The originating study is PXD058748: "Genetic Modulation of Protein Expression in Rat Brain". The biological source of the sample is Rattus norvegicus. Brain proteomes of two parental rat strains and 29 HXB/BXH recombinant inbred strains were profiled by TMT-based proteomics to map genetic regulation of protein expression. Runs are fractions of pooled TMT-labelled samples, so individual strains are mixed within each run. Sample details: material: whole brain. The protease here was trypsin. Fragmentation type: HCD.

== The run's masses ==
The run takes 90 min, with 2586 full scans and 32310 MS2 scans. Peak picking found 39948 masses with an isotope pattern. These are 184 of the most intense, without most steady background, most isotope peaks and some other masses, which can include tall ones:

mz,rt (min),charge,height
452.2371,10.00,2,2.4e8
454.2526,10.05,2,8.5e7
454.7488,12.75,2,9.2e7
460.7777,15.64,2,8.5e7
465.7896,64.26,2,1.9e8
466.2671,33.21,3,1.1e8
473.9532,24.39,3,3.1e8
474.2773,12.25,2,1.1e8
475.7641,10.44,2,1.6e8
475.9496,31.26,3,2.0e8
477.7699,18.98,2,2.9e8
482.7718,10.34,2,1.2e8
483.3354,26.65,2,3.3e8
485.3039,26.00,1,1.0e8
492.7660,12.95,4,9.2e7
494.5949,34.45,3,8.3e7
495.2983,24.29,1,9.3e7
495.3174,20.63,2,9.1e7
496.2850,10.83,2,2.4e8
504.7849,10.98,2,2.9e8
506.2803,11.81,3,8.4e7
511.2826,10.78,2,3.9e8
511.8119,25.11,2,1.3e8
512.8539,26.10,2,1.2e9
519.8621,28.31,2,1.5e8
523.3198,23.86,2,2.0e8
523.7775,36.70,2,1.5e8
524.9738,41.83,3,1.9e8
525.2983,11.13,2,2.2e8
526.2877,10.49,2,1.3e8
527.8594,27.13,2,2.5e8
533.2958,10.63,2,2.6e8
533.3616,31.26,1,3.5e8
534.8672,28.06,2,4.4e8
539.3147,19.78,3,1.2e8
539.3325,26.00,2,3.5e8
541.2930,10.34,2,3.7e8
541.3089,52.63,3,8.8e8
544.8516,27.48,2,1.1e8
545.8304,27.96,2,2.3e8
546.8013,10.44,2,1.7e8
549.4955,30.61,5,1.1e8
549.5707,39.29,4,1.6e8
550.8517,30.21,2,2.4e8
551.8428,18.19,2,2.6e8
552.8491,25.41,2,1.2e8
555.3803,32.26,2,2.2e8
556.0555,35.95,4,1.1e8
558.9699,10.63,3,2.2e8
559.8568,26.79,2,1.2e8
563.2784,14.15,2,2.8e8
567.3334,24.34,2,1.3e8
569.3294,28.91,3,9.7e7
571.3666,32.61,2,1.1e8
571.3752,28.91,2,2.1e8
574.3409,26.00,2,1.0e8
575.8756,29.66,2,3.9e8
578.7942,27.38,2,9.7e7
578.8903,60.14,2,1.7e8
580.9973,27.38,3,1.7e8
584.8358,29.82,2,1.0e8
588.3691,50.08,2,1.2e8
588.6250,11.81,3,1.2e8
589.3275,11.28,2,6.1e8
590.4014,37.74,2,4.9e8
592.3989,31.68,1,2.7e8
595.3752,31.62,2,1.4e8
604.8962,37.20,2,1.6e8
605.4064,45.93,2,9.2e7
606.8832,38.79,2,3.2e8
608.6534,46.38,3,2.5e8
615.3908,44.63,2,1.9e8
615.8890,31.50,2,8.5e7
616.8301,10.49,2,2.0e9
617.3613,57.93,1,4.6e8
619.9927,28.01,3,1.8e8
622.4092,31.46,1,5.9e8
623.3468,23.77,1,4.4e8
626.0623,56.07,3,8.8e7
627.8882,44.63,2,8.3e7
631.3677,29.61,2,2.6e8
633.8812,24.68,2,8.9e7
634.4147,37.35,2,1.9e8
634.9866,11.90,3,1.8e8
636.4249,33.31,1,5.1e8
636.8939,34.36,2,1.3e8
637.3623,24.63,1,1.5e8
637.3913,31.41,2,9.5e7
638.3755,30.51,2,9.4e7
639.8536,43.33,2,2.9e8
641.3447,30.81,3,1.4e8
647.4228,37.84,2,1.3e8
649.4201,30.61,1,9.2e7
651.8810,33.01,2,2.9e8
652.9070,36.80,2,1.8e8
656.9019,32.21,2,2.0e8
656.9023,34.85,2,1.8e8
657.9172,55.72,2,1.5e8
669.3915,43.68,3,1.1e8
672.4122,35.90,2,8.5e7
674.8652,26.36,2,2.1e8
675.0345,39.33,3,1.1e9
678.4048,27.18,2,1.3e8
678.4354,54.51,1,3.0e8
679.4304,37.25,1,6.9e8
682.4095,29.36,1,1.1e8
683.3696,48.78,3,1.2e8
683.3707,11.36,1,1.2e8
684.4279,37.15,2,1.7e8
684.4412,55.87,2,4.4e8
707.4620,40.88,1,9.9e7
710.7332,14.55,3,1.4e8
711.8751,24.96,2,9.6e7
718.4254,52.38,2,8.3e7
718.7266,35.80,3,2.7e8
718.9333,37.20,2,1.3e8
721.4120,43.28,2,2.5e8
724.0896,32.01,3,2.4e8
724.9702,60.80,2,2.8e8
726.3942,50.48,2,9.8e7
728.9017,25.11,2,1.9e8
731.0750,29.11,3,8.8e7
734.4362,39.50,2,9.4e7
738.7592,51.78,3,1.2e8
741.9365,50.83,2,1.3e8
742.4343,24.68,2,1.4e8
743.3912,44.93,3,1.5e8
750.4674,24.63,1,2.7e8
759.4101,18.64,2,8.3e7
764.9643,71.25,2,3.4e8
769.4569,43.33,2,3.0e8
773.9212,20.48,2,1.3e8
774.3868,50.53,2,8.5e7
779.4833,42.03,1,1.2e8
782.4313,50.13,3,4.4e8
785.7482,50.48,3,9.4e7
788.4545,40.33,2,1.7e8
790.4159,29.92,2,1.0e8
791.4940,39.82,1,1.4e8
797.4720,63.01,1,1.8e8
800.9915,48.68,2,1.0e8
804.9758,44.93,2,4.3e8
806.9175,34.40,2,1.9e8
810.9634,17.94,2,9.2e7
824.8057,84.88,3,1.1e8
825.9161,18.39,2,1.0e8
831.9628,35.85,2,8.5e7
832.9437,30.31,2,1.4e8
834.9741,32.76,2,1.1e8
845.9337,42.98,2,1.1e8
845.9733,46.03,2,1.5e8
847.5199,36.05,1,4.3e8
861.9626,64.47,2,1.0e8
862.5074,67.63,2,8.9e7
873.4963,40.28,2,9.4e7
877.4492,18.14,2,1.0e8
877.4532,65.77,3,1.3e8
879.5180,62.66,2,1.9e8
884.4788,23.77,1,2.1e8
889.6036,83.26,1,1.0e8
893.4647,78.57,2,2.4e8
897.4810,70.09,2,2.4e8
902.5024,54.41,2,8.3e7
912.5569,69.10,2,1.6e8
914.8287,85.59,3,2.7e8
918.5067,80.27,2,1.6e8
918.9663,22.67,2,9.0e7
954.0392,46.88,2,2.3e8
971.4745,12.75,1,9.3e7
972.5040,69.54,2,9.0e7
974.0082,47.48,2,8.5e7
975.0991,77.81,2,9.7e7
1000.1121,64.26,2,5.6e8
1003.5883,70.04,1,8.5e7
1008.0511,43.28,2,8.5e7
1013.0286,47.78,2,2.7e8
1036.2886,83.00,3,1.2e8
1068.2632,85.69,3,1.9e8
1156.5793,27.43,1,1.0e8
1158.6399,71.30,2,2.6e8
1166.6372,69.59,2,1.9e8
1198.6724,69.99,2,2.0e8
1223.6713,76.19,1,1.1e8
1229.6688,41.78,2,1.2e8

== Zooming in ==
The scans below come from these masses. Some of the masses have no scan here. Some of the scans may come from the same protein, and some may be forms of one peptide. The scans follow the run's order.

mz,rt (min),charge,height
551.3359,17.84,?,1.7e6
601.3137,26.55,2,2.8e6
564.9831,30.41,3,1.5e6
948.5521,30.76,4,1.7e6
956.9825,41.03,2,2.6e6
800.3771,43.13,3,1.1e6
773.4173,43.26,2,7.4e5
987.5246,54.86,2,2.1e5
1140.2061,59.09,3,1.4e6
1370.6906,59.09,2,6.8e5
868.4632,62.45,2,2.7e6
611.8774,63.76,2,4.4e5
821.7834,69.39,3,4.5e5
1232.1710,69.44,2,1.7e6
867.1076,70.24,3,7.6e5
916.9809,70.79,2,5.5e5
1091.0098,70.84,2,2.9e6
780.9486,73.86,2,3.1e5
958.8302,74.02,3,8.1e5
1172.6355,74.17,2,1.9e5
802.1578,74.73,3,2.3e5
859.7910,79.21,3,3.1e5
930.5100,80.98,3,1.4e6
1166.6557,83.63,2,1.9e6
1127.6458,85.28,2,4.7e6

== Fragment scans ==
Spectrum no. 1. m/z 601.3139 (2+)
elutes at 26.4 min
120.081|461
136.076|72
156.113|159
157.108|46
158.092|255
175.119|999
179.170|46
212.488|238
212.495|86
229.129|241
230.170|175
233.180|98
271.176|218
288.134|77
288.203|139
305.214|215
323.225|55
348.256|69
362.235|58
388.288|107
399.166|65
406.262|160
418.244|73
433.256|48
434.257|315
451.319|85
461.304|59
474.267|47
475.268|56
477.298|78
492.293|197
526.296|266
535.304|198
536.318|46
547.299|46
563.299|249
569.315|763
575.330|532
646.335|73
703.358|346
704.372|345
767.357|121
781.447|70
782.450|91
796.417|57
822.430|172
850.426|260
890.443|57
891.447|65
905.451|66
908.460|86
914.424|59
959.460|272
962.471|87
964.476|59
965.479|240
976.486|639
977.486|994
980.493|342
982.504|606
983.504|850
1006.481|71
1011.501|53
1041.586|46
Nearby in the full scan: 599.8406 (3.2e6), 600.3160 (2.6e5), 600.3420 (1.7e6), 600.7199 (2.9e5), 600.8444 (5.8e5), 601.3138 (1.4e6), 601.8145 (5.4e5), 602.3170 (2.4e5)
Marked peaks: y1 +R 175.119 | y2 +L 288.203 | y4 +GF 492.293 | b1 +[+304.2071]-E 434.257 | b2 +E 563.299 | b4 +M[+15.9949]G 767.357 | b5 +F 914.424 | y1-18 157.108 | y1-17 158.092 | y2-17 271.176 | y3-17 418.244 | y4-17 475.268 | y5-64 575.330 | y6-64 704.372 | b3-64 646.335 | b4-64 703.358 | b5-64 850.426 | a1 406.262 | a2 535.304 | p-64^2 569.315 | imm F 120.081 | cleaved tag 305.214
What it could be:
#1 [+304.2071]-EEM[+15.9949]GFLR [very high, 99%]
Protein: MAGUK p55 subfamily member 3 (Mpp3, O88954) (or a close relative)

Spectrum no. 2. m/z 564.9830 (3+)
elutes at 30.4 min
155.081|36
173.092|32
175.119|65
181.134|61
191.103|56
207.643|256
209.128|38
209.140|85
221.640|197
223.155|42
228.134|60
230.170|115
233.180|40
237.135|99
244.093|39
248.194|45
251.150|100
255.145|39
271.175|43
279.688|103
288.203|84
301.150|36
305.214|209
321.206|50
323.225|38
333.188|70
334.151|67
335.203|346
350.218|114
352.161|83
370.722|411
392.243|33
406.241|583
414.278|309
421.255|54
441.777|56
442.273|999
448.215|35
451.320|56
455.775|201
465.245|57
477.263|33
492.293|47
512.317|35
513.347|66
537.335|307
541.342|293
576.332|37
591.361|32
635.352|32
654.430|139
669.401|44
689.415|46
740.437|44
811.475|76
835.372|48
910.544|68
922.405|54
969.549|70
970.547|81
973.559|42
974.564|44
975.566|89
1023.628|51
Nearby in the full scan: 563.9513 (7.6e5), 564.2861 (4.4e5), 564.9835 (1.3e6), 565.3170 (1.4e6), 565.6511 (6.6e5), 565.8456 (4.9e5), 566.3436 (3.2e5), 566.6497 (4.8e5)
Marked peaks: y2 +TA 191.103 | b1 +[+304.2071]-H 442.273 | b1^2 221.640 | b2 +V 541.342 | b2^2 271.175 | b3 +Q 669.401 | b3^2 335.203 | b4 +A 740.437 | b4^2 370.722 | b5 +A 811.475 | b5^2 406.241 | b6 +V 910.544 | b6^2 455.775 | b7 +L 1023.628 | b7^2 512.317 | y2-18 173.092 | y3-18 301.150 | a1 414.278 | a2 513.347 | HV-28 internal 209.140 | LH-28 internal 223.155 | VQ internal 228.134 | HV internal 237.135 | DQ internal 244.093 | LH internal 251.150 | VLH internal 350.218 | HVD internal 352.161 | AVLH internal 421.255 | LHVD internal 465.245 | cleaved tag 305.214
What it could be:
#1 [+304.2071]-HVQAAVLHVDQTA [very high, 99%]
Protein: Caveolae-associated protein 2 (Cavin2, Q66H98)

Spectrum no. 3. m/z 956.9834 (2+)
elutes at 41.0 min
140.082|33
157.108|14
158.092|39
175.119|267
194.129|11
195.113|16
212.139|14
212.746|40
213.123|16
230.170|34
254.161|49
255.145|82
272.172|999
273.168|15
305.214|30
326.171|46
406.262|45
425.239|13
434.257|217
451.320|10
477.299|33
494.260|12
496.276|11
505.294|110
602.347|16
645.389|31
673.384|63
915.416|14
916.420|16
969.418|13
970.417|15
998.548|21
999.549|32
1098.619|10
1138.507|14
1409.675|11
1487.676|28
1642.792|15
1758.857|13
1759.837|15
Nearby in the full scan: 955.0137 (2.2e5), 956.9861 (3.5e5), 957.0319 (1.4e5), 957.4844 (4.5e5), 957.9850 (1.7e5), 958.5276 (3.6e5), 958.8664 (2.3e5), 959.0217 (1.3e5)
Marked peaks: y1 +R 175.119 | y2 +P 272.172 | y9 915.416 | b1 +[+304.2071]-E 434.257 | b2 +A 505.294 | b3 +P 602.347 | b4 +A 673.384 | b7 +PLD 998.548 | y1-18 157.108 | y1-17 158.092 | y2-18 254.161 | y2-17 255.145 | a1 406.262 | a2 477.299 | a4 645.389 | PLD internal 326.171 | PLDV internal 425.239 | PAPLD internal 494.260 | PLDVA internal 496.276 | cleaved tag 305.214 | y9 iso1 916.420
What it could be:
#1 [+304.2071]-EAPAPLDVAGGEDDPR [high, 90%]
Protein: Inactive phospholipase C-like protein 1 (Plcl1, Q62688)

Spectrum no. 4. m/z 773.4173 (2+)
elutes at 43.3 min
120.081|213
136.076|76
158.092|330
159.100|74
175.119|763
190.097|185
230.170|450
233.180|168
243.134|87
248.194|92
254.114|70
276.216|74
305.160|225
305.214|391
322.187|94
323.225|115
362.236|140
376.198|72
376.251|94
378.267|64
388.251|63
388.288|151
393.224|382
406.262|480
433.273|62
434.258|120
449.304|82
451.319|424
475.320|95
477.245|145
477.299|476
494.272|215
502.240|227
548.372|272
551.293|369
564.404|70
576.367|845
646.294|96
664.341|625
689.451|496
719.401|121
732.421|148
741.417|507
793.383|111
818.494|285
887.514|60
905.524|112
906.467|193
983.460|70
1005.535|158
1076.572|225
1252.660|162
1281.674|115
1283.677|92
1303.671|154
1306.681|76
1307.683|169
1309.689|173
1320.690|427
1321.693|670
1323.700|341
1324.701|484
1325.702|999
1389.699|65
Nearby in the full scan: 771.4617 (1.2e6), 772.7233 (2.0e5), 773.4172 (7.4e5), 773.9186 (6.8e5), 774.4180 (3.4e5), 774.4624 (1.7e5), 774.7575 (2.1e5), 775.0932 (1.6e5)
Marked peaks: y1 +R 175.119 | y2 +F 322.187 | y3 +A 393.224 | y4 +T 494.272 | b1 +[+304.2071]-T 406.262 | b2 +A 477.299 | b3 +V 576.367 | b4 +L 689.451 | b5 +E 818.494 | b6 +S 905.524 | y1-17 158.092 | y2-17 305.160 | y3-17 376.198 | y4-17 477.245 | y6-64 664.341 | y7-64 793.383 | y8-64 906.467 | y9-64 1005.535 | y10-64 1076.572 | b6-18 887.514 | a1 378.267 | a2 449.304 | a3 548.372 | p-64^2 741.417 | imm F 120.081 | cleaved tag 305.214
What it could be:
#1 [+304.2071]-TAVLESM[+15.9949]TAFR [very high, 99%]
Protein: Delta-aminolevulinic acid dehydratase (Alad, P06214)

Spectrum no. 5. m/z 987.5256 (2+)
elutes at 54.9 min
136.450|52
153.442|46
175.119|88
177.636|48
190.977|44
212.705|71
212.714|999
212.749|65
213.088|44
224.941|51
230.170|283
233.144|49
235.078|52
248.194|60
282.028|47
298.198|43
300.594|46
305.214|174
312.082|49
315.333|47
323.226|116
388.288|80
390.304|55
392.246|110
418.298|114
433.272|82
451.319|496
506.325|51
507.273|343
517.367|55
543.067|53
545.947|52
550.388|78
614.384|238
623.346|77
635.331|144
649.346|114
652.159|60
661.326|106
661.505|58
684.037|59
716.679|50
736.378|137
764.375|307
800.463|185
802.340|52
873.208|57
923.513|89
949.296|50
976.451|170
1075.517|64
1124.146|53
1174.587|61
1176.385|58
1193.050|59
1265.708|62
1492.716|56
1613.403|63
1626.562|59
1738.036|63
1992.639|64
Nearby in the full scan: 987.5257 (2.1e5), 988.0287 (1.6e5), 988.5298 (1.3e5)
Marked peaks: y1 +K[+304.2071] 451.319 | y2 +Y 614.384 | y3 +W 800.463 | b1 +[+304.2071]-S 392.246 | b2 +D 507.273 | b3 +Q 635.331 | b4 +E 764.375 | b6 +PD 976.451 | b7 +V 1075.517 | b8 +V 1174.587 | a4 736.378 | cleaved tag 305.214
What it could be:
#1 [+304.2071]-SDQEPDVVWYK[+304.2071] [very high, 99%]
Protein: Interleukin 1 receptor accessory protein-like 2 (Il1rapl2, A0ABK0L9M7)

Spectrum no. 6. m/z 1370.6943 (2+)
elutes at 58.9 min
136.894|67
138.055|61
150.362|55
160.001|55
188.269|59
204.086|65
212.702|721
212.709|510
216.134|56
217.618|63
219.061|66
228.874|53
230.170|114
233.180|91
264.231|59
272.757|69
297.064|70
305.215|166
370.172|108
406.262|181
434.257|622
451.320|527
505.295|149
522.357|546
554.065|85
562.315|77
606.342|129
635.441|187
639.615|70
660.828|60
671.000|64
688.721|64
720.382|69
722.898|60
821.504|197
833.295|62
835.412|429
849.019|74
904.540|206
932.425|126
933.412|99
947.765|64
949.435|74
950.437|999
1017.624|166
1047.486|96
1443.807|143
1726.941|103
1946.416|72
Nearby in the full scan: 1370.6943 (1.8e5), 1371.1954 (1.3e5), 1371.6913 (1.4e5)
Marked peaks: y1 +K[+304.2071] 451.320 | y2 +A 522.357 | y3 +I 635.441 | y5 +GE 821.504 | b1 +[+304.2071]-E 434.257 | b2 +A 505.295 | b3 +T 606.342 | b4 +N 720.382 | b5 +D 835.412 | b6 +D 950.437 | b7 +P 1047.486 | y6-64 904.540 | y7-64 1017.624 | y12-64 1443.807 | y14-64 1726.941 | b6-18 932.425 | b6-17 933.412 | a1 406.262 | PSGQ internal 370.172 | cleaved tag 305.215
What it could be:
#1 [+304.2071]-EATNDDPWGPSGQLM[+15.9949]GEIAK[+304.2071] [very high, 99%]
Protein: Clathrin interactor 1 (Clint1, A0A0G2JW94)

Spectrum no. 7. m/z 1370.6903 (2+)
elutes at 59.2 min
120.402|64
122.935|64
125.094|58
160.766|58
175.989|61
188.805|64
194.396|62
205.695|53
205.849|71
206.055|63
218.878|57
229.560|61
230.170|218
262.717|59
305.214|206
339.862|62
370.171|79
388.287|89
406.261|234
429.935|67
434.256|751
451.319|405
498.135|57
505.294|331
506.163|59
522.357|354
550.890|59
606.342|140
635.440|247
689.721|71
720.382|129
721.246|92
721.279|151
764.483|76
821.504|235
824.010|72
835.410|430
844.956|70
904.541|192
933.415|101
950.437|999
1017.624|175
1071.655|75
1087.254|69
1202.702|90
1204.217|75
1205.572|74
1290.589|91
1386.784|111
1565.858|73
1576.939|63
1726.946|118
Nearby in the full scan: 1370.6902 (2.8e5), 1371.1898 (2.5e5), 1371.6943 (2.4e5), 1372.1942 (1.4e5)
Same precursor as scan 6 and at about the same time. The peaks in common include that scan's b3, b4, b5, b6, y1, y2, y3 and y5.
Marked peaks: y1 +K[+304.2071] 451.319 | y2 +A 522.357 | y3 +I 635.440 | y4 +E 764.483 | y5 +G 821.504 | b1 +[+304.2071]-E 434.256 | b2 +A 505.294 | b3 +T 606.342 | b4 +N 720.382 | b5 +D 835.410 | b6 +D 950.437 | b9 +PWG 1290.589 | y6-64 904.541 | y7-64 1017.624 | y9-64 1202.702 | y11-64 1386.784 | y14-64 1726.946 | b6-17 933.415 | a1 406.261 | PSGQ internal 370.171 | cleaved tag 305.214
What it could be:
#1 [+304.2071]-EATNDDPWGPSGQLM[+15.9949]GEIAK[+304.2071] [very high, 99%]
Protein: Clathrin interactor 1 (Clint1, A0A0G2JW94)

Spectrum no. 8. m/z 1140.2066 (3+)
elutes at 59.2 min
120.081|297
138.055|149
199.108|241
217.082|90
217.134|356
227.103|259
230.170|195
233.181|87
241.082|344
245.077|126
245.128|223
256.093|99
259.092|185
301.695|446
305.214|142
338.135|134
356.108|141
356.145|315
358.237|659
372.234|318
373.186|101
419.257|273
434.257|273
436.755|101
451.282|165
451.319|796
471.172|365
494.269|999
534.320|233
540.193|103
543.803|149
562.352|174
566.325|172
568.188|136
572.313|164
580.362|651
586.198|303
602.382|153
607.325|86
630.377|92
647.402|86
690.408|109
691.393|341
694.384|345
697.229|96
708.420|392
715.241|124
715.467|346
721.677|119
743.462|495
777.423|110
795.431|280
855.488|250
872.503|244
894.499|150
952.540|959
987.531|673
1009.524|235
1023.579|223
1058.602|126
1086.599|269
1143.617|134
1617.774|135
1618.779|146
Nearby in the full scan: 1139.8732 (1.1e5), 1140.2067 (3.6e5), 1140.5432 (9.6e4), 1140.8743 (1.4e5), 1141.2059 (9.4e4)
Marked peaks: y1 +K[+304.2071] 451.319 | y2 +E 580.362 | y3 +Q 708.420 | y4 +F 855.488 | y5 +P 952.540 | y6 +A 1023.579 | b1 +[+304.2071]-E 434.257 | y2-18 562.352 | y3-18 690.408 | y3-17 691.393 | b3-64 630.377 | b4-64 743.462 | b5-64 872.503 | b6-64 987.531 | b7-64 1086.599 | b8-64 1143.617 | b12-64 1617.774 | EEP-18 internal 338.135 | EEP internal 356.145 | PFQ internal 373.186 | PEED internal 471.172 | PEEDD internal 586.198 | PEEDDE internal 715.241 | imm F 120.081 | cleaved tag 305.214 | b12-64 iso1 1618.779
What it could be:
#1 [+304.2071]-EM[+15.9949]LLEDVGSEEEPEEDDEAPFQEK[+304.2071] [high, 90%]
Protein: Nuclear ubiquitous casein and cyclin-dependent kinase substrate 1 (Nucks1, Q9EPJ0)

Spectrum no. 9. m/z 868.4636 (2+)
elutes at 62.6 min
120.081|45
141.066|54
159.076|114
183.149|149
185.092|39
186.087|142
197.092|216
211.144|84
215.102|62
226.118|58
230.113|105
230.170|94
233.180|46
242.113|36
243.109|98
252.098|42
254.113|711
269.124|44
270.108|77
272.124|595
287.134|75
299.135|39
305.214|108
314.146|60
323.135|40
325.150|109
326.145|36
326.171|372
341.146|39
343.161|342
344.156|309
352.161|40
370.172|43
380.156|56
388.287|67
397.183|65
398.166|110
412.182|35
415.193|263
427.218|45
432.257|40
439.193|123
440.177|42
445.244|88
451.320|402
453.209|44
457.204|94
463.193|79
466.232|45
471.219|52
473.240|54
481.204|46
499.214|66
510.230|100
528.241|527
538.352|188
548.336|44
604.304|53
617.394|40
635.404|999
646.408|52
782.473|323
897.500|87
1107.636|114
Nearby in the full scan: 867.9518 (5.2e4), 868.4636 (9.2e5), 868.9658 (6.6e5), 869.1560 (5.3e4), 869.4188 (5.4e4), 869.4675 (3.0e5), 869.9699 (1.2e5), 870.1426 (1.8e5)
Marked peaks: y1 +K[+304.2071] 451.320 | y2 +S 538.352 | y3 +P 635.404 | y4 +F 782.473 | y5 +D 897.500 | y7 +PL 1107.636 | b2 +[+42.0106]-AT 215.102 | b3 +G 272.124 | b4 +A 343.161 | b5 +N 457.204 | b6 +A 528.241 | y3-18 617.394 | b2-18 197.092 | b3-18 254.113 | b4-18 325.150 | b5-18 439.193 | b5-17 440.177 | b6-18 510.230 | TG-18 internal 141.066 | TG internal 159.076 | PL-28 internal 183.149 | PS internal 185.092 | AN internal 186.087 | PL internal 211.144 | TGA internal 230.113 | GAN internal 243.109 | NAT-18 internal 269.124 | NAT internal 287.134 | GANA internal 314.146 | PLD internal 326.171 | TGAN internal 344.156 | TPLD internal 427.218 | PLDF internal 473.240 | imm F 120.081 | cleaved tag 305.214
What it could be:
#1 [+42.0106]-ATGANATPLDFPSK[+304.2071] [very high, 99%]
Protein: Splicing factor 1 (Sf1, A0A8I6G7I2)

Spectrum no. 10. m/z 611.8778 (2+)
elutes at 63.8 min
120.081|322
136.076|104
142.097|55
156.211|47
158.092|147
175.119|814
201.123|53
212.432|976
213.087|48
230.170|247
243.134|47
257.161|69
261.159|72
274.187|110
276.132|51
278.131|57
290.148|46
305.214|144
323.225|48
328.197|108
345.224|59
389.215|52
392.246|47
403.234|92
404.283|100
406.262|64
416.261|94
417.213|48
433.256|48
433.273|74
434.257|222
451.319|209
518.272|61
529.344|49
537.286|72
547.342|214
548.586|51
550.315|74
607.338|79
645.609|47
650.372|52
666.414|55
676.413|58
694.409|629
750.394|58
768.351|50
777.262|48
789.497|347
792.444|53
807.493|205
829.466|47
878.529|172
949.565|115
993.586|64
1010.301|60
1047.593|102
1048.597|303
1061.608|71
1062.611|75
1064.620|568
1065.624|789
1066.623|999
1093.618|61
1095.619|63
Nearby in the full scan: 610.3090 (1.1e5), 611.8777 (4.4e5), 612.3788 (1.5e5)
Marked peaks: y1 +R 175.119 | y2 +V 274.187 | y3 +A 345.224 | y4 +A 416.261 | y5 +L 529.344 | y6 +F 676.413 | y7 +L 789.497 | b1 +[+304.2071]-E 434.257 | b2 +L 547.342 | b3 +F 694.409 | b4 +L 807.493 | b5 +A 878.529 | b6 +A 949.565 | y1-17 158.092 | y2-17 257.161 | y3-17 328.197 | a1 406.262 | a3 666.414 | FLAA internal 403.234 | imm F 120.081 | cleaved tag 305.214
What it could be:
#1 [+304.2071]-ELFLAAVR [very high, 99%]
Protein: Peroxisomal targeting signal 1 receptor (Pex5, Q2M2R8)

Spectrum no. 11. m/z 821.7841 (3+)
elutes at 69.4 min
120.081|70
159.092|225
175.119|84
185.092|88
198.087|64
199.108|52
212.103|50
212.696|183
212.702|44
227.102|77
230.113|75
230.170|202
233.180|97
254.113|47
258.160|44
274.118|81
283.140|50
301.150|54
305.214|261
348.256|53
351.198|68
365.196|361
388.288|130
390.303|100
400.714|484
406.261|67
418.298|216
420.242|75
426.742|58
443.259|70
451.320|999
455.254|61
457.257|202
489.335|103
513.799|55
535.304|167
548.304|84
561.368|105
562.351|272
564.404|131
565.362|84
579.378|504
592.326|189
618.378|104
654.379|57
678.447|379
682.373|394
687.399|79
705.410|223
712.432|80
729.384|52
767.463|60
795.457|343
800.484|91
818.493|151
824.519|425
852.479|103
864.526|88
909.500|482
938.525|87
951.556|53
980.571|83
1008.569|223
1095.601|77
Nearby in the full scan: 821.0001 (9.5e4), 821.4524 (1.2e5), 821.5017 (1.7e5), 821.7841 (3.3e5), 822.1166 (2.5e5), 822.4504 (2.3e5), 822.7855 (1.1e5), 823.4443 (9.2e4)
Marked peaks: y1 +K[+304.2071] 451.320 | y2 +N 565.362 | y3 +F 712.432 | y5 +PE 938.525 | b1 +[+304.2071]-D 420.242 | b3 +TA 592.326 | b4 +H 729.384 | b4^2 365.196 | b5^2 +A 400.714 | b6^2 +I 457.257 | b7^2 +I 513.799 | imm F 120.081 | cleaved tag 305.214
What it could be:
#1 [+304.2071]-DTAHAIIAAELDPEFNK[+304.2071] [very high, 99%]
Protein: ATPase family, AAA domain containing 2B (Atad2b, A0A0G2JX30)

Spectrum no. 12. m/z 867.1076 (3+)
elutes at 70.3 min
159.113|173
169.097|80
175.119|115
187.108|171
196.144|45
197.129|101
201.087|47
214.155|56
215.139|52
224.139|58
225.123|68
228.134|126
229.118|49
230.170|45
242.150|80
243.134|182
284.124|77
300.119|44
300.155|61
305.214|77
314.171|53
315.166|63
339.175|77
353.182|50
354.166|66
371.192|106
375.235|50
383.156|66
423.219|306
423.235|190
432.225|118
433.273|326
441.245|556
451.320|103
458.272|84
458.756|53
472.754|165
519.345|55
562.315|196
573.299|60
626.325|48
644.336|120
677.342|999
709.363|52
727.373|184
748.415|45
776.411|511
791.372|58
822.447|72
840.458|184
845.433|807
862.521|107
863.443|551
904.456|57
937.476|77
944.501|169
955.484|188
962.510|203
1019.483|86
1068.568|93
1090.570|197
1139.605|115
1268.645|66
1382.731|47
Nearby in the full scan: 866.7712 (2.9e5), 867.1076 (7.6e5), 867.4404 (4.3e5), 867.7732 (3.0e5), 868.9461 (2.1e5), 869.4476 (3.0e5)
Marked peaks: y1 +R 175.119 | y3 +LS 375.235 | b1 +[+304.2071]-Q 433.273 | b2 +E 562.315 | b3 +D 677.342 | b4 +V 776.411 | b5 +S 863.443 | b6 +V 962.510 | b7 +Q 1090.570 | y4-64 458.272 | y5-64 573.299 | y6-64 644.336 | y7-64 791.372 | y8-64 904.456 | y9-64 1019.483 | b5-18 845.433 | b6-18 944.501 | a4 748.415 | VS-28 internal 159.113 | VS-18 internal 169.097 | VS internal 187.108 | EA internal 201.087 | QL-28 internal 214.155 | LE-28 internal 215.139 | LE-18 internal 225.123 | VQ internal 228.134 | LD internal 229.118 | QL internal 242.150 | LE internal 243.134 | ALD internal 300.155 | LEA internal 314.171 | SVQ internal 315.166 | QLE-18 internal 353.182 | QLE internal 371.192 | cleaved tag 305.214
What it could be:
#1 [+304.2071]-QEDVSVQLEALDIM[+15.9949]ADM[+15.9949]LSR [high, 90%]
Protein: Cullin-associated NEDD8-dissociated protein 1 (Cand1, P97536)

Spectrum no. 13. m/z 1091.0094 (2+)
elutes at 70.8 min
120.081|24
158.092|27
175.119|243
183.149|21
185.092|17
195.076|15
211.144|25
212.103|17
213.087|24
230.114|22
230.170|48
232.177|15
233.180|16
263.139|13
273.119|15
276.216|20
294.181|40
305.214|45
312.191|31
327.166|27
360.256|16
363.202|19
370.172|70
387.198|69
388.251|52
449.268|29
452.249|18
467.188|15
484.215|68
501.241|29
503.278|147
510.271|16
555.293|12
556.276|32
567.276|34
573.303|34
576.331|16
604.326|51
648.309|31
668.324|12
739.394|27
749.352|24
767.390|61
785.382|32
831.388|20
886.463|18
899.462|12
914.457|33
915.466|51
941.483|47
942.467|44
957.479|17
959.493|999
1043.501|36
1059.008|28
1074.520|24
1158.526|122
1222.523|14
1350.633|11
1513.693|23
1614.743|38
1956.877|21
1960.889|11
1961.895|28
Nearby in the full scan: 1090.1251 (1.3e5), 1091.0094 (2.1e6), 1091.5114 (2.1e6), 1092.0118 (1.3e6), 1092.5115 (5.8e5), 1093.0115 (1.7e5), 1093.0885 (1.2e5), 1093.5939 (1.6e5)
Marked peaks: y1 +R 175.119 | y3 +PD 387.198 | y4 +N 501.241 | y5 +F 648.309 | y6 +T 749.352 | y8 +PL 959.493 | y9 +D 1074.520 | y11 +FE 1350.633 | y12 +Y 1513.693 | y13 +T 1614.743 | b1 +[+304.2071]-M[+15.9949] 452.249 | b2 +D 567.276 | b3 +T 668.324 | b4 +Y 831.388 | b7 +FED 1222.523 | y1-17 158.092 | y2-17 273.119 | y3-17 370.172 | y4-17 484.215 | y8-18 941.483 | y8-17 942.467 | b2-64 503.278 | b3-64 604.326 | b4-64 767.390 | b5-64 914.457 | b6-64 1043.501 | b7-64 1158.526 | p-64^2 1059.008 | PL-28 internal 183.149 | DP-28 internal 185.092 | PL internal 211.144 | NP internal 212.103 | DP internal 213.087 | PLT-18 internal 294.181 | PLT internal 312.191 | PLTFN internal 573.303 | imm F 120.081 | cleaved tag 305.214
What it could be:
#1 [+304.2071]-M[+15.9949]DTYFEDPLTFNPDR [very high, 99%]
Protein: Cytochrome P450, family 46, subfamily a, polypeptide 1 (Cyp46a1, A0ABK0LFA2)

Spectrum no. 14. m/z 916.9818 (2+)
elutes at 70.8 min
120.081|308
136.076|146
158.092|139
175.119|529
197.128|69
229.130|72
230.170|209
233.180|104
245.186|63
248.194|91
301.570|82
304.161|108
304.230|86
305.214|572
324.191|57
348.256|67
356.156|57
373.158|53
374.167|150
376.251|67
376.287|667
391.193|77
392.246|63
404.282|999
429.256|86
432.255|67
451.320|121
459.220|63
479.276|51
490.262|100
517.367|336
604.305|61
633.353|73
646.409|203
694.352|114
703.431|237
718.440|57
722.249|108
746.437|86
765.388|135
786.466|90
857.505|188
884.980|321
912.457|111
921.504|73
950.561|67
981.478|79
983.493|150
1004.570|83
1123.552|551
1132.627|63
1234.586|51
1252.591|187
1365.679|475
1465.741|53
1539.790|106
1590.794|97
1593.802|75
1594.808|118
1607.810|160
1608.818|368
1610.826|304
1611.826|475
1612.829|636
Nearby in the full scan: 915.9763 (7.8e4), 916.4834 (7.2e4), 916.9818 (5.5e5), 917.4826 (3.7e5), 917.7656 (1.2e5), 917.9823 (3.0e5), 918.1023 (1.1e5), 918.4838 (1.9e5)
Marked peaks: y1 +R 175.119 | y2 +E 304.161 | y3 +S 391.193 | y4 +V 490.262 | y6 +GF 694.352 | y7 +A 765.388 | y8 +F 912.457 | y9 +A 983.493 | b1 +[+304.2071]-V 404.282 | b2 +L 517.367 | b3 +E 646.409 | b4 +G 703.431 | b6 +M[+15.9949]A 921.504 | y1-17 158.092 | y3-17 374.167 | y11-64 1123.552 | y12-64 1252.591 | y13-64 1365.679 | b5-64 786.466 | b6-64 857.505 | b7-64 1004.570 | b9-64 1132.627 | a1 376.287 | p-64^2 884.980 | imm F 120.081 | cleaved tag 305.214
What it could be:
#1 [+304.2071]-VLEGM[+15.9949]AFAGFVSER [very high, 99%]
Protein: SET binding factor 1 (Sbf1, M0RAP5)

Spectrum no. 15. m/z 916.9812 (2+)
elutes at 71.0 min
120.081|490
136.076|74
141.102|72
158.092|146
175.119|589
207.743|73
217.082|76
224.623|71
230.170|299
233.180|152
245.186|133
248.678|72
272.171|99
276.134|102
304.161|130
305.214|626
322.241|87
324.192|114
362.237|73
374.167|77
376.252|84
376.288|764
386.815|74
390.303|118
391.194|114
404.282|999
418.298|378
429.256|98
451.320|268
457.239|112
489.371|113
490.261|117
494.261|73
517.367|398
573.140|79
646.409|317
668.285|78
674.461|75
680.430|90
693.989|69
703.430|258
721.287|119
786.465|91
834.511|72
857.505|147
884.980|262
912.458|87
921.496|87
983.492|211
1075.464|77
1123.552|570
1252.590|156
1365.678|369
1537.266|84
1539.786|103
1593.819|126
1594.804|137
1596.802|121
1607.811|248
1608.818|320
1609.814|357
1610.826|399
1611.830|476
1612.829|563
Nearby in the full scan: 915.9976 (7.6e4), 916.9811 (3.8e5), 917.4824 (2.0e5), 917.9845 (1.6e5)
The same precursor as scan 14 and at about the same time. The peaks in common include that scan's b4, b6, y1, y2, y3, y4, y8 and y9.
Marked peaks: y1 +R 175.119 | y2 +E 304.161 | y3 +S 391.194 | y4 +V 490.261 | y8 912.458 | y9 +A 983.492 | b1 +[+304.2071]-V 404.282 | b2 +L 517.367 | b3 +E 646.409 | b4 +G 703.430 | b6 +M[+15.9949]A 921.496 | y1-17 158.092 | y3-17 374.167 | y11-64 1123.552 | y12-64 1252.590 | y13-64 1365.678 | b5-64 786.465 | b6-64 857.505 | a1 376.288 | a2 489.371 | p-64^2 884.980 | FAG internal 276.134 | imm F 120.081 | cleaved tag 305.214
What it could be:
#1 [+304.2071]-VLEGM[+15.9949]AFAGFVSER [very high, 99%]
Protein: SET binding factor 1 (Sbf1, M0RAP5)

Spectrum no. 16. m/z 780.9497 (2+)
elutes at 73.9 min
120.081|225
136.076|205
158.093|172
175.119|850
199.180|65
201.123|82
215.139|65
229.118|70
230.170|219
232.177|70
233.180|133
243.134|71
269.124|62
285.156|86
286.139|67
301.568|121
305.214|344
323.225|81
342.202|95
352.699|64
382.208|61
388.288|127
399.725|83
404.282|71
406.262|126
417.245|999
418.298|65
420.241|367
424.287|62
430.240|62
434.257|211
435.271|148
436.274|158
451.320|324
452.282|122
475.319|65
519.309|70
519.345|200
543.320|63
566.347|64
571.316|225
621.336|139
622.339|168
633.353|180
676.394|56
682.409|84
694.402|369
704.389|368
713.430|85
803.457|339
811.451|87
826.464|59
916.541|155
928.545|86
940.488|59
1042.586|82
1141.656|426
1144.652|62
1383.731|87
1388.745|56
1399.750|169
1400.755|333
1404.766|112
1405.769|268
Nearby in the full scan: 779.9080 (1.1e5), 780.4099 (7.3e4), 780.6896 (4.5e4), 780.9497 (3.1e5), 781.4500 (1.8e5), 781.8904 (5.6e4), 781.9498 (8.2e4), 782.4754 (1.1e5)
Marked peaks: y1 +R 175.119 | y3 +LE 417.245 | y8 928.545 | y9 +N 1042.586 | y10 +V 1141.656 | b1 +[+304.2071]-D 420.241 | b2 +V 519.309 | b3 +N 633.353 | b4 +A 704.389 | b5 +V 803.457 | b6 +L 916.541 | b8 +ID 1144.652 | y1-17 158.093 | a4 676.394 | VNA internal 285.156 | LID internal 342.202 | cleaved tag 305.214
What it could be:
#1 [+304.2071]-DVNAVLIDLER [very high, 99%]
Protein: Double-stranded RNA-specific adenosine deaminase (Adar, P55266)

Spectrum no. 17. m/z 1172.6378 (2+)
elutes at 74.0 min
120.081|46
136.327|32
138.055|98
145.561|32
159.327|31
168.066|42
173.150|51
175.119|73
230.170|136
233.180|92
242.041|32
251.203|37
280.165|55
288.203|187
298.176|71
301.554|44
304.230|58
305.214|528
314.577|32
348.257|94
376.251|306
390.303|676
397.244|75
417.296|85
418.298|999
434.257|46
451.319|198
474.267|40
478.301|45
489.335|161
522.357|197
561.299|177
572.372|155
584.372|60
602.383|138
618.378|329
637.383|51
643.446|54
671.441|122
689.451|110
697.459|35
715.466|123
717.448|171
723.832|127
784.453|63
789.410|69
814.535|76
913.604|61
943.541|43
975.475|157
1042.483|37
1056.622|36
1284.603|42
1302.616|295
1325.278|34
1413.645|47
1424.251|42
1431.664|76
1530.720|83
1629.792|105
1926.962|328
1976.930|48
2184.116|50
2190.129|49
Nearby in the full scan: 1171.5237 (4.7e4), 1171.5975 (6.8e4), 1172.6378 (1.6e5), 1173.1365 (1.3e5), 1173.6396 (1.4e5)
Marked peaks: y1 +R 175.119 | y2 +L 288.203 | y4 +GE 474.267 | y5 +S 561.299 | y7 +VE 789.410 | y9 +GE 975.475 | y12 +PTE 1302.616 | y13 +E 1431.664 | y14 +V 1530.720 | y15 +V 1629.792 | y18 +PSI 1926.962 | b1 +[+304.2071]-L 418.298 | b3 +PS 602.383 | b4 +I 715.466 | b5 +V 814.535 | b6 +V 913.604 | y12-18 1284.603 | y13-18 1413.645 | b3-18 584.372 | b4-18 697.459 | a1 390.303 | PSI-18 internal 280.165 | PSI internal 298.176 | PSIV internal 397.244 | cleaved tag 305.214
What it could be:
#1 [+304.2071]-LPSIVVEPTEGEVESGELR [high, 90%]
Protein: Protein LBH (Lbh, A0ABK0LJW8)

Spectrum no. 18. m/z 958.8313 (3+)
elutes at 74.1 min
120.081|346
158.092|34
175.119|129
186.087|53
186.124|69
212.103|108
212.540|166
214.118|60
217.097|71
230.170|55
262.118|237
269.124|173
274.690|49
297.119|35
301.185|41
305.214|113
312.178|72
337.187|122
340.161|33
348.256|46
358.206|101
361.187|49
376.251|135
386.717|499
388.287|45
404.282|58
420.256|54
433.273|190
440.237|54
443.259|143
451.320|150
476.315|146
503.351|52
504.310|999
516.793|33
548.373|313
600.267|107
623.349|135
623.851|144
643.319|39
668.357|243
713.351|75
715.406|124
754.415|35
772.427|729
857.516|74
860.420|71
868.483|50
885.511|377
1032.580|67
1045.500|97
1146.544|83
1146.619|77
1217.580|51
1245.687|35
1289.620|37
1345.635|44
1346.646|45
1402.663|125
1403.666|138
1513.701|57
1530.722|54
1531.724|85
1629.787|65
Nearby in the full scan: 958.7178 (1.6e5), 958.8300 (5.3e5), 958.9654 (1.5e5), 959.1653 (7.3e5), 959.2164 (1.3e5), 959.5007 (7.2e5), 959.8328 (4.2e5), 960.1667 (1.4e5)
Marked peaks: y1 +R 175.119 | y2 +H 312.178 | y3 +Q 440.237 | y4 +C[+57.0215] 600.267 | y5 +L 713.351 | y6 +F 860.420 | y8 +GQ 1045.500 | y9 +T 1146.544 | y10 +A 1217.580 | y12 +GA 1345.635 | y13 +G 1402.663 | y14 +Q 1530.722 | y15 +V 1629.787 | b1 +[+304.2071]-A 376.251 | b2 +G 433.273 | b3 +A 504.310 | b5 +PN 715.406 | b6 +G 772.427 | b7 +L 885.511 | b8 +F 1032.580 | b9 +N 1146.619 | b10 +V 1245.687 | y1-17 158.092 | y14-17 1513.701 | b6-18 754.415 | b7-17 868.483 | a1 348.256 | a3 476.315 | a7 857.516 | QG internal 186.087 | NV-28 internal 186.124 | PN internal 212.103 | NV internal 214.118 | FN internal 262.118 | PNG internal 269.124 | GAPN internal 340.161 | FNV internal 361.187 | PNGLFN internal 643.319 | imm F 120.081 | cleaved tag 305.214 | y12 iso1 1346.646 | y13 iso1 1403.666 | y14 iso1 1531.724
What it could be:
#1 [+304.2071]-AGAPNGLFNVVQGGAATGQFLC[+57.0215]QHR [very high, 99%]
Protein: 4-trimethylaminobutyraldehyde dehydrogenase (Aldh9a1, Q9JLJ3)

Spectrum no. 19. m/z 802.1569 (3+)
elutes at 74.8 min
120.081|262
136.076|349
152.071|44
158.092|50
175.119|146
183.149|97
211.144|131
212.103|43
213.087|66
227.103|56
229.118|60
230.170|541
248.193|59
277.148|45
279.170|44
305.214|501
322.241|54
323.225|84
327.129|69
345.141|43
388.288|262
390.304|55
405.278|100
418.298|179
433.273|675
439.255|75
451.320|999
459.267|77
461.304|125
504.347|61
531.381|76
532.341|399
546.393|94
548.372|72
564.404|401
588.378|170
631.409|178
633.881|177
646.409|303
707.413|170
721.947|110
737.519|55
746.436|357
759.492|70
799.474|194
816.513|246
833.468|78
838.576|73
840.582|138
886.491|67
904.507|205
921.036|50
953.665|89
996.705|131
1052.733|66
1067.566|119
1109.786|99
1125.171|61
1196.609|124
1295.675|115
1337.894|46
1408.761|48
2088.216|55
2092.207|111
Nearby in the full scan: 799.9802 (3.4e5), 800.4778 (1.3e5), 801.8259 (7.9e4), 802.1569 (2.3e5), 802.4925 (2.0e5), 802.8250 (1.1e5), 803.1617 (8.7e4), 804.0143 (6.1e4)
Marked peaks: y1 +K[+304.2071] 451.320 | y2 +L 564.404 | y3 +K[+304.2071] 996.705 | y4 +I 1109.786 | y6 +EV 1337.894 | b1 +[+304.2071]-Q 433.273 | b2 +V 532.341 | b3 +V 631.409 | b4 +D 746.436 | b5 +S 833.468 | b6 +A 904.507 | b7 +Y 1067.566 | b8 +E 1196.609 | b9 +V 1295.675 | b10 +I 1408.761 | b11^2 +K[+304.2071] 921.036 | y2-18 546.393 | b6-18 886.491 | a1 405.278 | a2 504.347 | EV internal 229.118 | imm Y 136.076 | cleaved tag 305.214
What it could be:
#1 [+304.2071]-QVVDSAYEVIK[+304.2071]LK[+304.2071] [very high, 99%]
Protein: L-lactate dehydrogenase A chain (Ldha, P04642)

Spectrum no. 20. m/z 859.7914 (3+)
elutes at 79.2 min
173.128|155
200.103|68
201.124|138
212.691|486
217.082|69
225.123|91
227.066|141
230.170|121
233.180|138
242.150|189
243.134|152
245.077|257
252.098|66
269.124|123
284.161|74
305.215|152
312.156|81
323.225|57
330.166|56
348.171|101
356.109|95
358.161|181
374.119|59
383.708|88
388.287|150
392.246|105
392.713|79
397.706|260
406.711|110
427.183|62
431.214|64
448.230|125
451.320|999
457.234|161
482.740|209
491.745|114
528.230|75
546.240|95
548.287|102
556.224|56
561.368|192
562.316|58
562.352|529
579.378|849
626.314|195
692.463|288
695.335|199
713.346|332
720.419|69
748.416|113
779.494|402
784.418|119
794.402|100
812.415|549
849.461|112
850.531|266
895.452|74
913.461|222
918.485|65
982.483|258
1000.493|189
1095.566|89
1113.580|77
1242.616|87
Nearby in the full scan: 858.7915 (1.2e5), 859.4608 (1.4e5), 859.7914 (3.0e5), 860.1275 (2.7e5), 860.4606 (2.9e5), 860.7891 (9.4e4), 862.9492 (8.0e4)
Marked peaks: y1 +K[+304.2071] 451.320 | y2 +Q 579.378 | y3 +I 692.463 | y4 +S 779.494 | y5 +A 850.531 | b1 +[+304.2071]-S 392.246 | b3 +SM[+15.9949] 626.314 | b4 +S 713.346 | b5 +V 812.415 | b6 +T 913.461 | b7 +S 1000.493 | b8 +L 1113.580 | b9 +E 1242.616 | y2-18 561.368 | y2-17 562.352 | b3-64 562.316 | b4-18 695.335 | b5-64 748.416 | b5-18 794.402 | b6-64 849.461 | b6-18 895.452 | b7-18 982.483 | b8-18 1095.566 | a5 784.418 | VT-28 internal 173.128 | QA internal 200.103 | VT internal 201.124 | ED-28 internal 217.082 | LE-18 internal 225.123 | ED-18 internal 227.066 | LQ internal 242.150 | LE internal 243.134 | ED internal 245.077 | SLE-18 internal 312.156 | SLE internal 330.166 | EDE-18 internal 356.109 | LED internal 358.161 | EDE internal 374.119 | TSLE internal 431.214 | cleaved tag 305.215
What it could be:
#1 [+304.2071]-SSM[+15.9949]SVTSLEDELQASIQK[+304.2071] [very high, 99%]
Protein: Sidoreflexin (Sfxn1, A0A8I6AC07)

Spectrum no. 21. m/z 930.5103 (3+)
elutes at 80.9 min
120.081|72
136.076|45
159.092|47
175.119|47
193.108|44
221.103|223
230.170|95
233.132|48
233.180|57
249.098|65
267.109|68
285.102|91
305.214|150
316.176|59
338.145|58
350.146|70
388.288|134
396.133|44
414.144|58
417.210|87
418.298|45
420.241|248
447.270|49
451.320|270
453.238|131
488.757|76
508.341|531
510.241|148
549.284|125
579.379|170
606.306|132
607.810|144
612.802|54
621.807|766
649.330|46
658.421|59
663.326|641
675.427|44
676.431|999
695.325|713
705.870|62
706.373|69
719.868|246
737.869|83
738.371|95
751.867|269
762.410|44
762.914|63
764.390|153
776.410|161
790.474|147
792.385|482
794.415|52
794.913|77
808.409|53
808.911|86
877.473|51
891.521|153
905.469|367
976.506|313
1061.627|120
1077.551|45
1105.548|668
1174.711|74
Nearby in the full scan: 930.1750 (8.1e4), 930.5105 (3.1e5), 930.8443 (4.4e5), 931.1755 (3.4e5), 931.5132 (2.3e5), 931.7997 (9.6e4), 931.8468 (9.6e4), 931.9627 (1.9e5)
Marked peaks: y1 +K[+304.2071] 451.320 | y2 +G 508.341 | y3 +A 579.379 | y4 +P 676.431 | y5 +N 790.474 | y6 +T 891.521 | y8 +GI 1061.627 | y9 +L 1174.711 | b1 +[+304.2071]-D 420.241 | b2 +E 549.284 | b3 +G 606.306 | b4 +W 792.385 | b5 +L 905.469 | b6 +A 976.506 | b7 +E 1105.548 | b8^2 +H 621.807 | b9^2 +M[+15.9949] 695.325 | b10^2 +L 751.867 | b11^2 +I 808.409 | y4-18 658.421 | b8-18^2 612.802 | a4 764.390 | a5 877.473 | a7 1077.551 | EH-18 internal 249.098 | EH internal 267.109 | HM[+15.9949] internal 285.102 | AEH internal 338.145 | EHM[+15.9949]-18 internal 396.133 | EHM[+15.9949] internal 414.144 | imm W 159.092 | cleaved tag 305.214 | b11^2 iso1 808.911
What it could be:
#1 [+304.2071]-DEGWLAEHM[+15.9949]LILGITNPAGK[+304.2071] [very high, 99%]
Protein: Phosphoenolpyruvate carboxykinase [GTP], mitochondrial (Pck2, F1LQJ7)

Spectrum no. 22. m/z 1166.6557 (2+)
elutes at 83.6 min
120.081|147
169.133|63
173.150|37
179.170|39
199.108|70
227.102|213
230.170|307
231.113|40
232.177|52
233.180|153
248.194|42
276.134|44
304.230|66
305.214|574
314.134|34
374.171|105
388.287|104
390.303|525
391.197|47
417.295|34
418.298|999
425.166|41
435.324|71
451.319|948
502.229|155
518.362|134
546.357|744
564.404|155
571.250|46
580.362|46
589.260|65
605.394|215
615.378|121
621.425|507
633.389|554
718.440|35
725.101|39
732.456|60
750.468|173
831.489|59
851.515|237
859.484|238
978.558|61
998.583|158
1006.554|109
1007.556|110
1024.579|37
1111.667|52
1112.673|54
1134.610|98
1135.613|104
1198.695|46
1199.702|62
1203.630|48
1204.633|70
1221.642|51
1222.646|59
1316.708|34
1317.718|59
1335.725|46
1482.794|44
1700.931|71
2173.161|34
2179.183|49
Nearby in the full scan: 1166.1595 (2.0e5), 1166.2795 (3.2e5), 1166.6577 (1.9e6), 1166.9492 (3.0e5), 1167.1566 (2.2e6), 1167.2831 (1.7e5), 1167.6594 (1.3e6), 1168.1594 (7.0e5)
Marked peaks: y1 +K[+304.2071] 451.319 | y2 +L 564.404 | y3 +G 621.425 | y4 +E 750.468 | y5 +T 851.515 | y6 +F 998.583 | y7 +L 1111.667 | y8 +S 1198.695 | b1 +[+304.2071]-L 418.298 | b2 +Q 546.357 | b3 +S 633.389 | b5 +PE 859.484 | b6 +F 1006.554 | b7 +Q 1134.610 | b8 +S 1221.642 | y4-18 732.456 | b3-18 615.378 | b8-18 1203.630 | b9-18 1316.708 | a1 390.303 | a2 518.362 | a3 605.394 | a5 831.489 | a6 978.558 | PE-28 internal 199.108 | PE internal 227.102 | FQ internal 276.134 | SPE internal 314.134 | PEF internal 374.171 | PEFQ internal 502.229 | PEFQS internal 589.260 | imm F 120.081 | cleaved tag 305.214 | b6 iso1 1007.556 | y7 iso1 1112.673 | b7 iso1 1135.613 | y8 iso1 1199.702 | b8-18 iso1 1204.633 | b8 iso1 1222.646
What it could be:
#1 [+304.2071]-LQSPEFQSLFTEGLK[+304.2071] [very high, 99%]
Protein: CCA tRNA nucleotidyltransferase 1, mitochondrial (Trnt1, Q4VBH2)

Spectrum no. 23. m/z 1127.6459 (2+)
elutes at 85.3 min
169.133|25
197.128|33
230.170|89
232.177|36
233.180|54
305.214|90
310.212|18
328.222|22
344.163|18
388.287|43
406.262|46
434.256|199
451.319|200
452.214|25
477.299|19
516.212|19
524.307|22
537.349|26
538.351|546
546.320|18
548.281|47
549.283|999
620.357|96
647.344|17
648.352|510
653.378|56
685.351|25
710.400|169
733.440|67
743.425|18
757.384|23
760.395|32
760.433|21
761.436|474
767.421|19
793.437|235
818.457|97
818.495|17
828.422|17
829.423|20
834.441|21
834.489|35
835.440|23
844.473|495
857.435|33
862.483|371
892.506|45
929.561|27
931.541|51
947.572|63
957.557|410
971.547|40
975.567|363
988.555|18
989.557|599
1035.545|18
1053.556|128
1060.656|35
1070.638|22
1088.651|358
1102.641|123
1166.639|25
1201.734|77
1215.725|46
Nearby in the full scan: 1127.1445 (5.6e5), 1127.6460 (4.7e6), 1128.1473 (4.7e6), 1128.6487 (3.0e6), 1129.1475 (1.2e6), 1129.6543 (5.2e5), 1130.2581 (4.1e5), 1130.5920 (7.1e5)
Marked peaks: y1 +K[+304.2071] 451.319 | y2 +S 538.351 | y3 +D 653.378 | y4 +G 710.400 | y5 +M[+15.9949] 857.435 | y7 +PV 1053.556 | y8 +L 1166.639 | b1 +[+304.2071]-E 434.256 | b2 +D 549.283 | b3 +V 648.352 | b4 +L 761.436 | b5 +T 862.483 | b6 +L 975.567 | b7 +L 1088.651 | b8 +L 1201.734 | y5-64 793.437 | y6-64 892.506 | y7-64 989.557 | y7-18 1035.545 | y8-64 1102.641 | y9-64 1215.725 | b4-18 743.425 | b5-18 844.473 | b6-18 957.557 | b7-18 1070.638 | a1 406.262 | a3 620.357 | a4 733.440 | a5 834.489 | a6 947.572 | a7 1060.656 | PV-28 internal 169.133 | PV internal 197.128 | LPV internal 310.212 | LTL internal 328.222 | PVM[+15.9949] internal 344.163 | PVM[+15.9949]GD internal 516.212 | cleaved tag 305.214
What it could be:
#1 [+304.2071]-EDVLTLLLPVM[+15.9949]GDSK[+304.2071] [very high, 99%]
Protein: 26S proteasome non-ATPase regulatory subunit 2 (Psmd2, Q4FZT9)

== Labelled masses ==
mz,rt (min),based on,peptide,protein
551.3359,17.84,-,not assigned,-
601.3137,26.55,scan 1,[+304.2071]-EEM[+15.9949]GFLR,Mpp3 (or a close relative)
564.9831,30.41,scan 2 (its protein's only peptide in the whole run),[+304.2071]-HVQAAVLHVDQTA,Cavin2 (rests on one peptide)
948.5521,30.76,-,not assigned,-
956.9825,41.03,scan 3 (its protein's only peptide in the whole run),[+304.2071]-EAPAPLDVAGGEDDPR,Plcl1 (rests on one peptide)
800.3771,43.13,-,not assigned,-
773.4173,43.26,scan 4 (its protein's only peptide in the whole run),[+304.2071]-TAVLESM[+15.9949]TAFR,Alad (rests on one peptide)
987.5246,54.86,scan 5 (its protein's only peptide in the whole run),[+304.2071]-SDQEPDVVWYK[+304.2071],Il1rapl2 (rests on one peptide)
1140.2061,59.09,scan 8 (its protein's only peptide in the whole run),[+304.2071]-EM[+15.9949]LLEDVGSEEEPEEDDEAPFQEK[+304.2071],Nucks1 (rests on one peptide)
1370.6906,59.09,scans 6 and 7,[+304.2071]-EATNDDPWGPSGQLM[+15.9949]GEIAK[+304.2071],Clint1
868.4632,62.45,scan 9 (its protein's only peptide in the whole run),[+42.0106]-ATGANATPLDFPSK[+304.2071],Sf1 (rests on one peptide)
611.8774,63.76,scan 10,[+304.2071]-ELFLAAVR,Pex5
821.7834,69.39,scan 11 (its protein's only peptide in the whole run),[+304.2071]-DTAHAIIAAELDPEFNK[+304.2071],Atad2b (rests on one peptide)
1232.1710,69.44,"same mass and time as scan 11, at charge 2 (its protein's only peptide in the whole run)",[+304.2071]-DTAHAIIAAELDPEFNK[+304.2071],Atad2b (rests on one peptide)
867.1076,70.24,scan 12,[+304.2071]-QEDVSVQLEALDIM[+15.9949]ADM[+15.9949]LSR,Cand1
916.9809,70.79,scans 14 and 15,[+304.2071]-VLEGM[+15.9949]AFAGFVSER,Sbf1
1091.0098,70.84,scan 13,[+304.2071]-M[+15.9949]DTYFEDPLTFNPDR,Cyp46a1
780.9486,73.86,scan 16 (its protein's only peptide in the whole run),[+304.2071]-DVNAVLIDLER,Adar (rests on one peptide)
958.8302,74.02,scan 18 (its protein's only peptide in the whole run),[+304.2071]-AGAPNGLFNVVQGGAATGQFLC[+57.0215]QHR,Aldh9a1 (rests on one peptide)
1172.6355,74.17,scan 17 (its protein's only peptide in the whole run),[+304.2071]-LPSIVVEPTEGEVESGELR,Lbh (rests on one peptide)
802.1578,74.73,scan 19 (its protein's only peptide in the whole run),[+304.2071]-QVVDSAYEVIK[+304.2071]LK[+304.2071],Ldha (rests on one peptide)
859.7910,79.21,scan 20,[+304.2071]-SSM[+15.9949]SVTSLEDELQASIQK[+304.2071],Sfxn1
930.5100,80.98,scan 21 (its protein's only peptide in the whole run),[+304.2071]-DEGWLAEHM[+15.9949]LILGITNPAGK[+304.2071],Pck2 (rests on one peptide)
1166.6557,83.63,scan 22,[+304.2071]-LQSPEFQSLFTEGLK[+304.2071],Trnt1
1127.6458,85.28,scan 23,[+304.2071]-EDVLTLLLPVM[+15.9949]GDSK[+304.2071],Psmd2